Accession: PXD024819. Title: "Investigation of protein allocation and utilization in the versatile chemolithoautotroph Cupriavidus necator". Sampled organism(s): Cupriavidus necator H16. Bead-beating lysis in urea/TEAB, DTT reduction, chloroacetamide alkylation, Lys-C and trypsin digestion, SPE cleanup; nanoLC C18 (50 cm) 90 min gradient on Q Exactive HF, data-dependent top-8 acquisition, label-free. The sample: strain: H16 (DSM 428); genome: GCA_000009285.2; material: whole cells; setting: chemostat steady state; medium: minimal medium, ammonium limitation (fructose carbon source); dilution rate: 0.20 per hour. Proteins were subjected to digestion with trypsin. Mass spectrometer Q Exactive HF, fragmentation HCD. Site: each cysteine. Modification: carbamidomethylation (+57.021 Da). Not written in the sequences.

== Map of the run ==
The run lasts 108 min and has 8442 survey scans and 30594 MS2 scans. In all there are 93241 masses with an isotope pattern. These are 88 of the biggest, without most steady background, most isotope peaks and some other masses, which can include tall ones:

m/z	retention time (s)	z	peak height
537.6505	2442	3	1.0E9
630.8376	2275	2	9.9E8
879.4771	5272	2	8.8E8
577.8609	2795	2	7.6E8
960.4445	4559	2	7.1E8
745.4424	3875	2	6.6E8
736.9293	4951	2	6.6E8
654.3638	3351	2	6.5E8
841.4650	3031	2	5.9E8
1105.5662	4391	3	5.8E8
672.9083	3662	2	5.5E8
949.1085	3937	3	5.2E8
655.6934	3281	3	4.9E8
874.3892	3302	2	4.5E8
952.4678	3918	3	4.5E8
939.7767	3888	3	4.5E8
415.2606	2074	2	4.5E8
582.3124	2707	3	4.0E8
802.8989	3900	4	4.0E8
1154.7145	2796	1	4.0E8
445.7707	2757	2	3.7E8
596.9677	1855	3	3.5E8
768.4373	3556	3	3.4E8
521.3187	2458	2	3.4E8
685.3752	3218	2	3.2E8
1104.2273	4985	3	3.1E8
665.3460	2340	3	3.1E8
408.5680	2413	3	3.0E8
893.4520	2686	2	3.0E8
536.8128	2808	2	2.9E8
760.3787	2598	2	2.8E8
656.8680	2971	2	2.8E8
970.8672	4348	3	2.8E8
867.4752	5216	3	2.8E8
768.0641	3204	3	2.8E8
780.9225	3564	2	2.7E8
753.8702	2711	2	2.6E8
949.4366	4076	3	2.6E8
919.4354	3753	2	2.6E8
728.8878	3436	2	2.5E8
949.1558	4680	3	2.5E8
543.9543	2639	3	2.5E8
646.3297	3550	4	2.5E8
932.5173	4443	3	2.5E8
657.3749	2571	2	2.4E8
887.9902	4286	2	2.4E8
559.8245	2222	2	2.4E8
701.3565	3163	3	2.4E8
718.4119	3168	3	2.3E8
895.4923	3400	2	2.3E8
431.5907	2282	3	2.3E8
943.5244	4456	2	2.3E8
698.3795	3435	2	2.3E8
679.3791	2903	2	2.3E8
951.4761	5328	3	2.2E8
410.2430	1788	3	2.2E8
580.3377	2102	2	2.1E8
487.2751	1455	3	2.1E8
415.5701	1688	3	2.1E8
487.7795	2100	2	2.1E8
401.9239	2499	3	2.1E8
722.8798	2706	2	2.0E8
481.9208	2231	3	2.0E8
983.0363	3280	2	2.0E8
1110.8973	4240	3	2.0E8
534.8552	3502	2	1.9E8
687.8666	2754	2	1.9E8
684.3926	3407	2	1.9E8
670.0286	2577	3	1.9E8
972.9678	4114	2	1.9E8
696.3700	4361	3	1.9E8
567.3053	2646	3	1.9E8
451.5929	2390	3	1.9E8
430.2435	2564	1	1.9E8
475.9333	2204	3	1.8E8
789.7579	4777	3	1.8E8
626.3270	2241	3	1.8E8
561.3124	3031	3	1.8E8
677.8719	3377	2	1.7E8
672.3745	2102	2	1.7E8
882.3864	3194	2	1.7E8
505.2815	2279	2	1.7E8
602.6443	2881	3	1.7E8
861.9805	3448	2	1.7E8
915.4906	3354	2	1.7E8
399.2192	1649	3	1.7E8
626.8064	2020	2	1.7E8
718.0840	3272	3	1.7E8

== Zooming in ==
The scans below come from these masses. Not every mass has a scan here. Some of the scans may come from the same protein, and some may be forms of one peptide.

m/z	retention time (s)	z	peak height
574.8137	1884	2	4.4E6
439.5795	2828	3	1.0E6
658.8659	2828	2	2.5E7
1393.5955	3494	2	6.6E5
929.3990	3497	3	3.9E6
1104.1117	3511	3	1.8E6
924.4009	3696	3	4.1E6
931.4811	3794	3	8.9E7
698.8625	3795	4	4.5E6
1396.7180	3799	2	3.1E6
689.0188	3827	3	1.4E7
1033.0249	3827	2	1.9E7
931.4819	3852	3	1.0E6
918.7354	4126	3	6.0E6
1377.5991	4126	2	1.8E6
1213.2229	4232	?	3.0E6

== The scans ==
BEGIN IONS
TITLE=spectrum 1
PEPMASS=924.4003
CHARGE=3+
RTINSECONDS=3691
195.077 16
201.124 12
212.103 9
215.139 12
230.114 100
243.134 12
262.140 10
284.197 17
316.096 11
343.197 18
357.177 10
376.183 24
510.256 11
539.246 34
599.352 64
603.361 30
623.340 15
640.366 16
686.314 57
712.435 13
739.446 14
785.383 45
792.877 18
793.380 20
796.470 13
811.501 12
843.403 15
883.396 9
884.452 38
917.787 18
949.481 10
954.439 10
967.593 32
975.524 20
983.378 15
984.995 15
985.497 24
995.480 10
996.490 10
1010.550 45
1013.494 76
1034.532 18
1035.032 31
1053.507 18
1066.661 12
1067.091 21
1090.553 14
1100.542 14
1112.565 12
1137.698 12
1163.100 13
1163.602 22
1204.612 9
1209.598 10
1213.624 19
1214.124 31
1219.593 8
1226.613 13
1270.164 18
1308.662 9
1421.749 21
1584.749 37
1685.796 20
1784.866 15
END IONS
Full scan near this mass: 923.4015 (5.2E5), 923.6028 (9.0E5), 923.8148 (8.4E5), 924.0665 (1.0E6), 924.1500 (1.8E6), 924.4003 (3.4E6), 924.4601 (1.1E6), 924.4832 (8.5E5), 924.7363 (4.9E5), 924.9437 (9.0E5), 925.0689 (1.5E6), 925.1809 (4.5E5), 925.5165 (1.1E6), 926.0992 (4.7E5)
Match: DSMGDSLNYLEDGM(ox)NVEVVFYNDK as its M+1 isotope
Estimated probability: 90%
From: Elongation factor P (efp, Q0K8N9)
Fragment matches: 262.140 is y2+, 376.183 is y3+, 539.246 is y4+, 686.314 is y5+, 785.383 is y6+, 884.452 is y7+, 1013.494 is y8+, 1112.565 is y9+, 1226.613 is y10+, 983.378 is b9+, 995.480 is y8-H2O+, 316.096 is b3-H2O+, 996.490 is y8-H2O+ 13C

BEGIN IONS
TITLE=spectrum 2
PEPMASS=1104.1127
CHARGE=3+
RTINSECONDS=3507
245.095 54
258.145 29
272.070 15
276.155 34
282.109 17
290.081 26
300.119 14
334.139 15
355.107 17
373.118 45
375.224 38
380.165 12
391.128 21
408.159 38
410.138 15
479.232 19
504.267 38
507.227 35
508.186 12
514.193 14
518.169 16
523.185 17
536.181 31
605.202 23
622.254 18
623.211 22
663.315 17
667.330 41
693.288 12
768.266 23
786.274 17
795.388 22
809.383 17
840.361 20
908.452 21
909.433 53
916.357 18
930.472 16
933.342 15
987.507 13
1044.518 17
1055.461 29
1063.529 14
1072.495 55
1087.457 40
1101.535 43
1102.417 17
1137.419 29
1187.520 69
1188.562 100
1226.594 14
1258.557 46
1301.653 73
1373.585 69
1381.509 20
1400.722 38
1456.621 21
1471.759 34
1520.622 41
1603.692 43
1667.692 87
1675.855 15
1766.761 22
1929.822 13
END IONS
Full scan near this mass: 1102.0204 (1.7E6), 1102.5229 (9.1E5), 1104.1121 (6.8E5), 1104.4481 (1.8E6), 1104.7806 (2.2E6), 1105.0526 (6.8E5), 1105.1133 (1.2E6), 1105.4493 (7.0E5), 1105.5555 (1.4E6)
Match: ECTYSYFADPM(ox)YVFM(ox)DADYNQYEVEK
Estimated probability: 99%
From: Elongation factor P (efp, Q0K8N9)
Fragment matches: 276.155 is y2+, 375.224 is y3+, 504.267 is y4+, 667.330 is y5+, 795.388 is y6+, 909.433 is y7+, 1072.495 is y8+, 1187.520 is y9+, 1258.557 is y10+, 1373.585 is y11+, 1520.622 is y12+, 1667.692 is y13+, 1766.761 is y14+, 1929.822 is y15+, 1087.457 is y17++, 290.081 is b2+, 391.128 is b3+, 1137.419 is b9+, 1381.509 is b11+, 258.145 is y2-H2O+, 1055.461 is y8-NH3+, 1456.621 is y12-CH4SO+, 1603.692 is y13-CH4SO+, 272.070 is b2-H2O+, 373.118 is b3-H2O+, 536.181 is b4-H2O+, 623.211 is b5-H2O+, 786.274 is b6-H2O+, 933.342 is b7-H2O+, 245.095 is internal PM(ox), 334.139 is internal FAD, 408.159 is internal PM(ox)Y, 410.138 is internal FM(ox)D, 507.227 is internal PM(ox)YV, 523.185 is internal DPM(ox)Y

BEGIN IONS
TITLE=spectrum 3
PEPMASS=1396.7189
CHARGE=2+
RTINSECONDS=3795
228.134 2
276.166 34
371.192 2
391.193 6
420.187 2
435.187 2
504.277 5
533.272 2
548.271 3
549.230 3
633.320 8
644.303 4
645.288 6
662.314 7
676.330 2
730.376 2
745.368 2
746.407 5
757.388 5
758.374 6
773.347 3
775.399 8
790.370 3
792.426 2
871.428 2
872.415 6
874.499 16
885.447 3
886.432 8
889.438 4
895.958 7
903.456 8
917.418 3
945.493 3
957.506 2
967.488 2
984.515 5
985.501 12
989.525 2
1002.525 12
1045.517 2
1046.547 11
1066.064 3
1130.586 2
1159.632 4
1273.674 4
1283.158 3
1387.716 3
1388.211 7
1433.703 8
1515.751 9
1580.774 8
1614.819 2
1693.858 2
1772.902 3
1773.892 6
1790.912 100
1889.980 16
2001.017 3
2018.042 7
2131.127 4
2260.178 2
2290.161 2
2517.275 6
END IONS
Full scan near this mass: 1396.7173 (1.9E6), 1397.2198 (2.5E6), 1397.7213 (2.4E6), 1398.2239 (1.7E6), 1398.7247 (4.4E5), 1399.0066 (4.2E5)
Match: INTGFELQVPLFCNIGDKIEIDTR
Estimated probability: 99%
From: Elongation factor P (efp, Q0K8N9)
Fragment matches: 276.166 is y2+, 391.193 is y3+, 504.277 is y4+, 633.320 is y5+, 746.407 is y6+, 874.499 is y7+, 989.525 is y8+, 1046.547 is y9+, 1159.632 is y10+, 1273.674 is y11+, 1433.703 is y12+, 1580.774 is y13+, 1693.858 is y14+, 1790.912 is y15+, 895.958 is y15++, 1889.980 is y16+, 945.493 is y16++, 2018.042 is y17+, 2131.127 is y18+, 1066.064 is y18++, 2260.178 is y19+, 1130.586 is y19++, 1283.158 is y22++, 228.134 is b2+, 533.272 is b5+, 662.314 is b6+, 775.399 is b7+, 903.456 is b8+, 1002.525 is b9+, 2517.275 is b22+, 1772.902 is y15-H2O+, 1773.892 is y15-NH3+, 2001.017 is y17-NH3+, 644.303 is b6-H2O+, 645.288 is b6-NH3+, 757.388 is b7-H2O+, 758.374 is b7-NH3+, 885.447 is b8-H2O+, 886.432 is b8-NH3+, 984.515 is b9-H2O+, 985.501 is b9-NH3+, 1387.716 is prec-H2O++, 1388.211 is prec-NH3++, 371.192 is internal ELQ, 420.187 is internal NTGF, 435.187 is internal TGFE, 745.368 is internal PLFCNI

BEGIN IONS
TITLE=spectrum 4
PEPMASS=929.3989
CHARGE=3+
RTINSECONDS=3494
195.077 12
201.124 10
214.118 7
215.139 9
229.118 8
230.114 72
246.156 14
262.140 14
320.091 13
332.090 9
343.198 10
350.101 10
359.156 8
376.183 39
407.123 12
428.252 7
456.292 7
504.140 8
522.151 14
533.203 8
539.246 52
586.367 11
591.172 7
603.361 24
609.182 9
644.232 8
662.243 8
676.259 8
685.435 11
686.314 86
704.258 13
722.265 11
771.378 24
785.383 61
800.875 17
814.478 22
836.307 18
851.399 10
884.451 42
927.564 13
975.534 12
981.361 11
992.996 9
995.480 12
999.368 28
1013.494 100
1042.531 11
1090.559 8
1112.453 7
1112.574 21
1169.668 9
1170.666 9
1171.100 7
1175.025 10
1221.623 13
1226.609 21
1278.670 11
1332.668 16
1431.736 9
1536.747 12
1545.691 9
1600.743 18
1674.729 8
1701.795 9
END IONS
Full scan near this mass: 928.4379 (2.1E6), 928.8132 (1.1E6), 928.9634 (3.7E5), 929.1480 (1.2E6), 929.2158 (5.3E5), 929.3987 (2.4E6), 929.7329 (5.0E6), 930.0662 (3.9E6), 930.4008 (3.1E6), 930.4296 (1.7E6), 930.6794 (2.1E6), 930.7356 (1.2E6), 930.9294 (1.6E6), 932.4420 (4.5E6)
Match: DSM(ox)GDSLNYLEDGM(ox)NVEVVFYNDK
Estimated probability: 99%
From: Elongation factor P (efp, Q0K8N9)
Fragment matches: 262.140 is y2+, 376.183 is y3+, 539.246 is y4+, 686.314 is y5+, 785.383 is y6+, 884.451 is y7+, 1013.494 is y8+, 1226.609 is y10+, 1545.691 is y13+, 1674.729 is y14+, 350.101 is b3+, 407.123 is b4+, 522.151 is b5+, 609.182 is b6+, 722.265 is b7+, 836.307 is b8+, 999.368 is b9+, 1112.453 is b10+, 359.156 is y3-NH3+, 995.480 is y8-H2O+, 332.090 is b3-H2O+, 504.140 is b5-H2O+, 591.172 is b6-H2O+, 704.258 is b7-H2O+, 981.361 is b9-H2O+, 201.124 is internal SL, 214.118 is internal NV, 229.118 is internal VE, 320.091 is internal M(ox)GD

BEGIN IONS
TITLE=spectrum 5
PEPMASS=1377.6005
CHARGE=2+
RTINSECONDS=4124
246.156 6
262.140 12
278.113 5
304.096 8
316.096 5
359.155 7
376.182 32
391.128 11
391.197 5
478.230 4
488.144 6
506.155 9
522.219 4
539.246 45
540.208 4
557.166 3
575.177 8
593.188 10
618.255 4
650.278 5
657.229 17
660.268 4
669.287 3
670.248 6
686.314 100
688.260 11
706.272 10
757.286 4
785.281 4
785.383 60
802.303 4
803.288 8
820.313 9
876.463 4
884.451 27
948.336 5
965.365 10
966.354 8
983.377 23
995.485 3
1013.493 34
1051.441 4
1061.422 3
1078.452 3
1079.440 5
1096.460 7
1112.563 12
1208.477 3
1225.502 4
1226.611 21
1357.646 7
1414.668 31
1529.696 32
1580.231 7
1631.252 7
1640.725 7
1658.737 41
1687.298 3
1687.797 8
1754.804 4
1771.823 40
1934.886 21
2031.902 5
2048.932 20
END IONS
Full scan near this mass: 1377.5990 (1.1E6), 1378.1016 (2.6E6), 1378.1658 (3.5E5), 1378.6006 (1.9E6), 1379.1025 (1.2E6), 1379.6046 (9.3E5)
Compared with scan 4, this peptide measures about 31.99 Da lighter. Shared peaks include scan 4's y2+, y3+, y4+, y5+, y6+, y7+, y8+ and y10+.
Match: DSMGDSLNYLEDGMNVEVVFYNDK
Estimated probability: 99%
From: Elongation factor P (efp, Q0K8N9)
Fragment matches: 262.140 is y2+, 376.182 is y3+, 539.246 is y4+, 686.314 is y5+, 785.383 is y6+, 884.451 is y7+, 1013.493 is y8+, 1112.563 is y9+, 1226.611 is y10+, 1357.646 is y11+, 1414.668 is y12+, 1529.696 is y13+, 1658.737 is y14+, 1771.823 is y15+, 1934.886 is y16+, 2048.932 is y17+, 391.128 is b4+, 506.155 is b5+, 593.188 is b6+, 706.272 is b7+, 820.313 is b8+, 983.377 is b9+, 1096.460 is b10+, 1225.502 is b11+, 359.155 is y3-NH3+, 522.219 is y4-NH3+, 669.287 is y5-NH3+, 995.485 is y8-H2O+, 1640.725 is y14-H2O+, 1754.804 is y15-NH3+, 2031.902 is y17-NH3+, 316.096 is b3-H2O+, 488.144 is b5-H2O+, 575.177 is b6-H2O+, 688.260 is b7-H2O+, 802.303 is b8-H2O+, 803.288 is b8-NH3+, 965.365 is b9-H2O+, 966.354 is b9-NH3+, 1078.452 is b10-H2O+, 1079.440 is b10-NH3+, 1208.477 is b11-NH3+, 278.113 is internal NY, 304.096 is internal MGD, 391.197 is internal LNY, 478.230 is internal SLNY, 540.208 is internal FYND

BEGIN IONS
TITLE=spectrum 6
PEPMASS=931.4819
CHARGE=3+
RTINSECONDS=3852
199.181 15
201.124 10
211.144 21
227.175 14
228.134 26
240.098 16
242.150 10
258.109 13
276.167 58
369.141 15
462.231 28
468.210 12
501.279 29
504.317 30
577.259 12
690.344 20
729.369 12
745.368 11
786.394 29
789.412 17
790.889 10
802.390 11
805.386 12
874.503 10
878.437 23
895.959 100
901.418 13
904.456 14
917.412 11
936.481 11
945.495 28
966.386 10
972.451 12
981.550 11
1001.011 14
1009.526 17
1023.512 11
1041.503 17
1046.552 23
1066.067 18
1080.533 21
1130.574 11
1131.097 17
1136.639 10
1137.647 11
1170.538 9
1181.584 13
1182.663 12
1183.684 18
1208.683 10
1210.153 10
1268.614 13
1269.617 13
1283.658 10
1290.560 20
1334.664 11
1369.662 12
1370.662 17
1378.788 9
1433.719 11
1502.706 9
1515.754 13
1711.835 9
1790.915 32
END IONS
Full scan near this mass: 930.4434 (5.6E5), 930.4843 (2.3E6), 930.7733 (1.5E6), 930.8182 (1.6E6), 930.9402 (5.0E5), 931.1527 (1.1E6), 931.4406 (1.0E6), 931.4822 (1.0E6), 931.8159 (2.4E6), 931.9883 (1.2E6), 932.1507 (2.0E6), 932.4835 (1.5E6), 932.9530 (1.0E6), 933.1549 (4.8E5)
Same neutral mass as scan 3, in a different charge state. Recurring here: that scan's y7+, y9+, y12+, y15+, y15++, y16++, y18++ and y19++.
Match: INTGFELQVPLFCNIGDKIEIDTR
Estimated probability: 90%
From: Elongation factor P (efp, Q0K8N9)
Fragment matches: 276.167 is y2+, 874.503 is y7+, 1046.552 is y9+, 1433.719 is y12+, 790.889 is y13++, 1790.915 is y15+, 895.959 is y15++, 945.495 is y16++, 1009.526 is y17++, 1066.067 is y18++, 1130.574 is y19++, 228.134 is b2+, 936.481 is y16-H2O++, 1001.011 is y17-NH3++, 745.368 is internal PLFCNI

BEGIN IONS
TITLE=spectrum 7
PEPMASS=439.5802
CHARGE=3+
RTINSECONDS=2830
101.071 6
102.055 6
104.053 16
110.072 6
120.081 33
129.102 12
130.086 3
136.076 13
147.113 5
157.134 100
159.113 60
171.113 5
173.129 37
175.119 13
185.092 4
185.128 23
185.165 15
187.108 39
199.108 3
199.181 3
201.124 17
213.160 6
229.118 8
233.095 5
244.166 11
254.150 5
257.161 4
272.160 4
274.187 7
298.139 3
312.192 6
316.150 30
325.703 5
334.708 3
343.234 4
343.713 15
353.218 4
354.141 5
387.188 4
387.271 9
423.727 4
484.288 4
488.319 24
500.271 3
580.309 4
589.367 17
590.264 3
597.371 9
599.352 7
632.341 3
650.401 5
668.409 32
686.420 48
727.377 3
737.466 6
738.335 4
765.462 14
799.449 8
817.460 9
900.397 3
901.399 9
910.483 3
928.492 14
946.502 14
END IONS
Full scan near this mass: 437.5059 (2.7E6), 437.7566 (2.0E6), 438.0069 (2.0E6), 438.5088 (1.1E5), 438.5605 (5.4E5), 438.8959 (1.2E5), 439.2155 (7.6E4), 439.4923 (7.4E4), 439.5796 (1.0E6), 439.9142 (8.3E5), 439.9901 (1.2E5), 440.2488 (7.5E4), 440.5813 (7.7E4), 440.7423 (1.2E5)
Match: AISVEMPTTLVR
Estimated probability: 99%
From: Elongation factor P (efp, Q0K8N9)
Fragment matches: 175.119 is y1+, 274.187 is y2+, 387.271 is y3+, 488.319 is y4+, 589.367 is y5+, 686.420 is y6+, 343.713 is y6++, 817.460 is y7+, 946.502 is y8+, 185.128 is b2+, 272.160 is b3+, 500.271 is b5+, 257.161 is y2-NH3+, 668.409 is y6-H2O+, 334.708 is y6-H2O++, 799.449 is y7-H2O+, 928.492 is y8-H2O+, 254.150 is b3-H2O+, 353.218 is b4-H2O+, 157.134 is a2+, 244.166 is a3+, 159.113 is internal SV-CO, 171.113 is internal PT-CO, 173.129 is internal IS-CO, 185.165 is internal LV-CO, 187.108 is internal SV, 199.108 is internal PT, 201.124 is internal IS, 213.160 is internal LV, 229.118 is internal VE, 298.139 is internal SVE-H2O, 316.150 is internal SVE, 102.055 is imm. E, 104.053 is imm. M

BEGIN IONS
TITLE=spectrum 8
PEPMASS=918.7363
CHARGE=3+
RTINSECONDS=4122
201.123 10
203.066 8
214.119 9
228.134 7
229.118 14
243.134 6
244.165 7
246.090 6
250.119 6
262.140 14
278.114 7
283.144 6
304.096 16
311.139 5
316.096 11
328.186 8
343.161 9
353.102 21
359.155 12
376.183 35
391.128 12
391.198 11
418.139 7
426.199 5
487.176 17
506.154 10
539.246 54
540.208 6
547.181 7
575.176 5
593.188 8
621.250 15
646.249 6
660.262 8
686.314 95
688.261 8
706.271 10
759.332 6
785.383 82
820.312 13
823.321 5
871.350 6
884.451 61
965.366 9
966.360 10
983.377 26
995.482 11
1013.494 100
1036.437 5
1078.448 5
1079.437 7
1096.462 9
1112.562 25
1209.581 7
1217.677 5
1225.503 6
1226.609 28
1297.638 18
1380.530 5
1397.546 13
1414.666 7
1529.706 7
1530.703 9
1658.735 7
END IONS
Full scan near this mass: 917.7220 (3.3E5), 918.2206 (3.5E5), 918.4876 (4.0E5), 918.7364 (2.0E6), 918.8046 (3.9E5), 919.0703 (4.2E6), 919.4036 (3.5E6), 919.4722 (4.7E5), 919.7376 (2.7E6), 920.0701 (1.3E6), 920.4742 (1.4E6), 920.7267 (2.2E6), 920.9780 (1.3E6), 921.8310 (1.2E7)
The same neutral mass as scan 5, in a different charge state and at about the same time. Shared peaks include that scan's y6+, y7+, y8+, y9+, y10+, y12+, y13+ and y14+.
Match: DSMGDSLNYLEDGMNVEVVFYNDK
Estimated probability: 99%
From: Elongation factor P (efp, Q0K8N9)
Fragment matches: 262.140 is y2+, 376.183 is y3+, 539.246 is y4+, 686.314 is y5+, 785.383 is y6+, 884.451 is y7+, 1013.494 is y8+, 1112.562 is y9+, 1226.609 is y10+, 1414.666 is y12+, 1529.706 is y13+, 1658.735 is y14+, 203.066 is b2+, 391.128 is b4+, 506.154 is b5+, 593.188 is b6+, 706.271 is b7+, 820.312 is b8+, 983.377 is b9+, 1096.462 is b10+, 1225.503 is b11+, 1397.546 is b13+, 359.155 is y3-NH3+, 995.482 is y8-H2O+, 1209.581 is y10-NH3+, 316.096 is b3-H2O+, 575.176 is b6-H2O+, 688.261 is b7-H2O+, 965.366 is b9-H2O+, 966.360 is b9-NH3+, 1078.448 is b10-H2O+, 1079.437 is b10-NH3+, 1380.530 is b13-NH3+, 201.123 is internal SL, 214.119 is internal NV, 228.134 is internal LN, 229.118 is internal VE, 243.134 is internal LE, 246.090 is internal MN, 250.119 is internal NY-CO, 278.114 is internal NY, 283.144 is internal FY-CO, 304.096 is internal MGD, 311.139 is internal FY, 328.186 is internal VEV, 343.161 is internal NVE, 391.198 is internal LNY, 418.139 is internal DGMN, 540.208 is internal FYND, 1530.703 is y13+ 13C

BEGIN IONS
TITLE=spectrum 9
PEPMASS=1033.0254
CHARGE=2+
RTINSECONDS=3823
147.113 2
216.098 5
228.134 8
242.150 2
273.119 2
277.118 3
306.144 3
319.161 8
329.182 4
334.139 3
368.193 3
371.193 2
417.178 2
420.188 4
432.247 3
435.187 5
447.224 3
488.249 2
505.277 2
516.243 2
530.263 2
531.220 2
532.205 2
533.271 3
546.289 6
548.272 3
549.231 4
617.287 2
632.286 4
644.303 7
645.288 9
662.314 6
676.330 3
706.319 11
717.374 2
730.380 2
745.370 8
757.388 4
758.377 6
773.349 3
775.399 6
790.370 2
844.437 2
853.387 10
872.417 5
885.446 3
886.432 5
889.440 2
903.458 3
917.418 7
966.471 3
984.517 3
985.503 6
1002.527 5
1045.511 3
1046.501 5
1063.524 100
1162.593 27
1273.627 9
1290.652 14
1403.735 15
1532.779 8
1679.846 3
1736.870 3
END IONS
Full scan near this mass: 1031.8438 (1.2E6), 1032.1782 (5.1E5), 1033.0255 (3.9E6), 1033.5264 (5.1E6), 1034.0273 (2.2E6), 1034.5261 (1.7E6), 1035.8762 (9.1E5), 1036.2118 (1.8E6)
Compared with scan 3, the neutral mass is about 727.39 Da lighter. Recurring here: scan 3's b2+, b5+, b6+, b7+, b8+ and b9+. Moved by the same mass: that scan's y7+ to 147.113 (y1+ here), y9+ to 319.161 (y3+ here), y10+ to 432.247 (y4+ here), y11+ to 546.289 (y5+ here), y12+ to 706.319 (y6+ here).
Match: INTGFELQVPLFCNIGDK
Estimated probability: 99%
From: Elongation factor P (efp, Q0K8N9)
Fragment matches: 147.113 is y1+, 319.161 is y3+, 432.247 is y4+, 546.289 is y5+, 706.319 is y6+, 853.387 is y7+, 966.471 is y8+, 1063.524 is y9+, 1162.593 is y10+, 1290.652 is y11+, 1403.735 is y12+, 1532.779 is y13+, 1679.846 is y14+, 1736.870 is y15+, 228.134 is b2+, 329.182 is b3+, 533.271 is b5+, 662.314 is b6+, 775.399 is b7+, 903.458 is b8+, 1002.527 is b9+, 1045.511 is y9-H2O+, 1046.501 is y9-NH3+, 1273.627 is y11-NH3+, 368.193 is b4-H2O+, 516.243 is b5-NH3+, 644.303 is b6-H2O+, 645.288 is b6-NH3+, 757.388 is b7-H2O+, 758.377 is b7-NH3+, 885.446 is b8-H2O+, 886.432 is b8-NH3+, 984.517 is b9-H2O+, 985.503 is b9-NH3+, 505.277 is a5+, 216.098 is internal NT, 242.150 is internal LQ, 273.119 is internal NTG, 277.118 is internal FE, 306.144 is internal TGF, 334.139 is internal GFE, 371.193 is internal ELQ, 420.188 is internal NTGF, 435.187 is internal TGFE, 447.224 is internal GFEL, 632.286 is internal PLFCN, 745.370 is internal PLFCNI

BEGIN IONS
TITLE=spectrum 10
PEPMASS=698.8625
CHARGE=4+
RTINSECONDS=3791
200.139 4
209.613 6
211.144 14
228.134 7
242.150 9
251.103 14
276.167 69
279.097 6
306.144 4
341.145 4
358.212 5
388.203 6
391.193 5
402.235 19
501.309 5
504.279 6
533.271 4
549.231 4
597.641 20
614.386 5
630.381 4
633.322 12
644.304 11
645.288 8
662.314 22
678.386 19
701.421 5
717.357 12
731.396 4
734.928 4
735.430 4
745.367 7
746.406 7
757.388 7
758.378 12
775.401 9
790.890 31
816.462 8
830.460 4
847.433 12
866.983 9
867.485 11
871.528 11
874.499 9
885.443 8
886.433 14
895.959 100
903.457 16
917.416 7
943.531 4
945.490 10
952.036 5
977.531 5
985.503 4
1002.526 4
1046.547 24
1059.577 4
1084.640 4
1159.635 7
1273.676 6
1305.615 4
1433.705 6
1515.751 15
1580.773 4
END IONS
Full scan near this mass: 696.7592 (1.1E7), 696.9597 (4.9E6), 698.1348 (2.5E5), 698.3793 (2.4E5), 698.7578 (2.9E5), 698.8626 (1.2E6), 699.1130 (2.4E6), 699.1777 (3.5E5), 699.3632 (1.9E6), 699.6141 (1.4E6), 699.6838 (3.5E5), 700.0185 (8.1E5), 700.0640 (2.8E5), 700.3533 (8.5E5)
The same neutral mass as scan 3, at another charge and at about the same time. Shared peaks include that scan's y7+, y9+, y10+, y11+, y12+, y13+, y15++ and y16++.
Match: INTGFELQVPLFCNIGDKIEIDTR
Estimated probability: 99%
From: Elongation factor P (efp, Q0K8N9)
Fragment matches: 276.167 is y2+, 391.193 is y3+, 504.279 is y4+, 633.322 is y5+, 746.406 is y6+, 874.499 is y7+, 1046.547 is y9+, 1159.635 is y10+, 1273.676 is y11+, 1433.705 is y12+, 717.357 is y12++, 1580.773 is y13+, 790.890 is y13++, 847.433 is y14++, 895.959 is y15++, 597.641 is y15+++, 945.490 is y16++, 228.134 is b2+, 533.271 is b5+, 662.314 is b6+, 775.401 is b7+, 903.457 is b8+, 1002.526 is b9+, 644.304 is b6-H2O+, 645.288 is b6-NH3+, 757.388 is b7-H2O+, 758.378 is b7-NH3+, 885.443 is b8-H2O+, 886.433 is b8-NH3+, 985.503 is b9-NH3+, 200.139 is a2+, 211.144 is internal PL, 242.150 is internal LQ, 306.144 is internal TGF, 358.212 is internal PLF, 745.367 is internal PLFCNI

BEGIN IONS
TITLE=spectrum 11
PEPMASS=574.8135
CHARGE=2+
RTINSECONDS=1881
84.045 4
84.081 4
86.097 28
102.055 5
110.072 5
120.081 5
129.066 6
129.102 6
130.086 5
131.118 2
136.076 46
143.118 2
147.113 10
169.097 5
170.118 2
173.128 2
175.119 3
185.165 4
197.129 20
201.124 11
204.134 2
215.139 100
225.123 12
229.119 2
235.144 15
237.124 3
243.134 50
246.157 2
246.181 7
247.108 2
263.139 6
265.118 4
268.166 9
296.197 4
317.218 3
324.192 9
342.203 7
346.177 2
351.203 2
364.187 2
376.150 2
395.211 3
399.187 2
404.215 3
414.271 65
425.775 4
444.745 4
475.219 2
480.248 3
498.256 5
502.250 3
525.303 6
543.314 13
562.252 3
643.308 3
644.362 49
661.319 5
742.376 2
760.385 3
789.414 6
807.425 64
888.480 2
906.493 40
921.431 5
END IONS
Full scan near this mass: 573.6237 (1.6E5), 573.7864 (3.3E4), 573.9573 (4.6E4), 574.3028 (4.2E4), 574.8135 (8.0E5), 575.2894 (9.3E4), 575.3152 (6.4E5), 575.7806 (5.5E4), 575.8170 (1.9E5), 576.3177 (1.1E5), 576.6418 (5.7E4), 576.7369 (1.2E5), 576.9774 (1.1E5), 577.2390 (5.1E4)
Match: EIVYTEPAVK
Estimated probability: 99%
From: Elongation factor P (efp, Q0K8N9)
Fragment matches: 147.113 is y1+, 246.181 is y2+, 317.218 is y3+, 414.271 is y4+, 543.314 is y5+, 644.362 is y6+, 807.425 is y7+, 404.215 is y7++, 906.493 is y8+, 243.134 is b2+, 342.203 is b3+, 129.102 is y1-H2O+, 130.086 is y1-NH3+, 525.303 is y5-H2O+, 789.414 is y7-H2O+, 395.211 is y7-H2O++, 888.480 is y8-H2O+, 444.745 is y8-H2O++, 225.123 is b2-H2O+, 324.192 is b3-H2O+, 102.055 is a1+, 215.139 is a2+, 169.097 is internal PA, 235.144 is internal VY-CO, 237.124 is internal YT-CO, 247.108 is internal YT-H2O, 263.139 is internal VY, 265.118 is internal YT, 268.166 is internal PAV, 346.177 is internal VYT-H2O, 364.187 is internal VYT, 399.187 is internal TEPA, 84.045 is imm. E-H2O, 84.081 is imm. K-NH3, 86.097 is imm. L/I, 136.076 is imm. Y

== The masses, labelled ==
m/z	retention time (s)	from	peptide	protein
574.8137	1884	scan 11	EIVYTEPAVK	efp
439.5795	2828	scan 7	AISVEMPTTLVR	efp
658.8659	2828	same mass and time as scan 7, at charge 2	AISVEMPTTLVR	efp
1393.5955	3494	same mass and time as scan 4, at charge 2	DSM(ox)GDSLNYLEDGM(ox)NVEVVFYNDK	efp
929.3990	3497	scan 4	DSM(ox)GDSLNYLEDGM(ox)NVEVVFYNDK	efp
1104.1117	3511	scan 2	ECTYSYFADPM(ox)YVFM(ox)DADYNQYEVEK	efp
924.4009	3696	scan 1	DSMGDSLNYLEDGM(ox)NVEVVFYNDK as its M+1 isotope	efp
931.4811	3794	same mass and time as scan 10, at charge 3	INTGFELQVPLFCNIGDKIEIDTR	efp
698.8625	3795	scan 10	INTGFELQVPLFCNIGDKIEIDTR	efp
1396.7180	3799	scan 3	INTGFELQVPLFCNIGDKIEIDTR	efp
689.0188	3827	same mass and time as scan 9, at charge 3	INTGFELQVPLFCNIGDK	efp
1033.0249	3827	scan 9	INTGFELQVPLFCNIGDK	efp
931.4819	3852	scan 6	INTGFELQVPLFCNIGDKIEIDTR	efp
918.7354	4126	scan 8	DSMGDSLNYLEDGMNVEVVFYNDK	efp
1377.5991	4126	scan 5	DSMGDSLNYLEDGMNVEVVFYNDK	efp
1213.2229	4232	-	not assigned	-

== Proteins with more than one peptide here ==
- Scans 1, 2, 3, 4, 5, 6, 7, 8, 9, 10 and 11: 6 peptides of Elongation factor P (efp, Q0K8N9). These scans cover residues 69-140 and 154-177 of its 186 residues.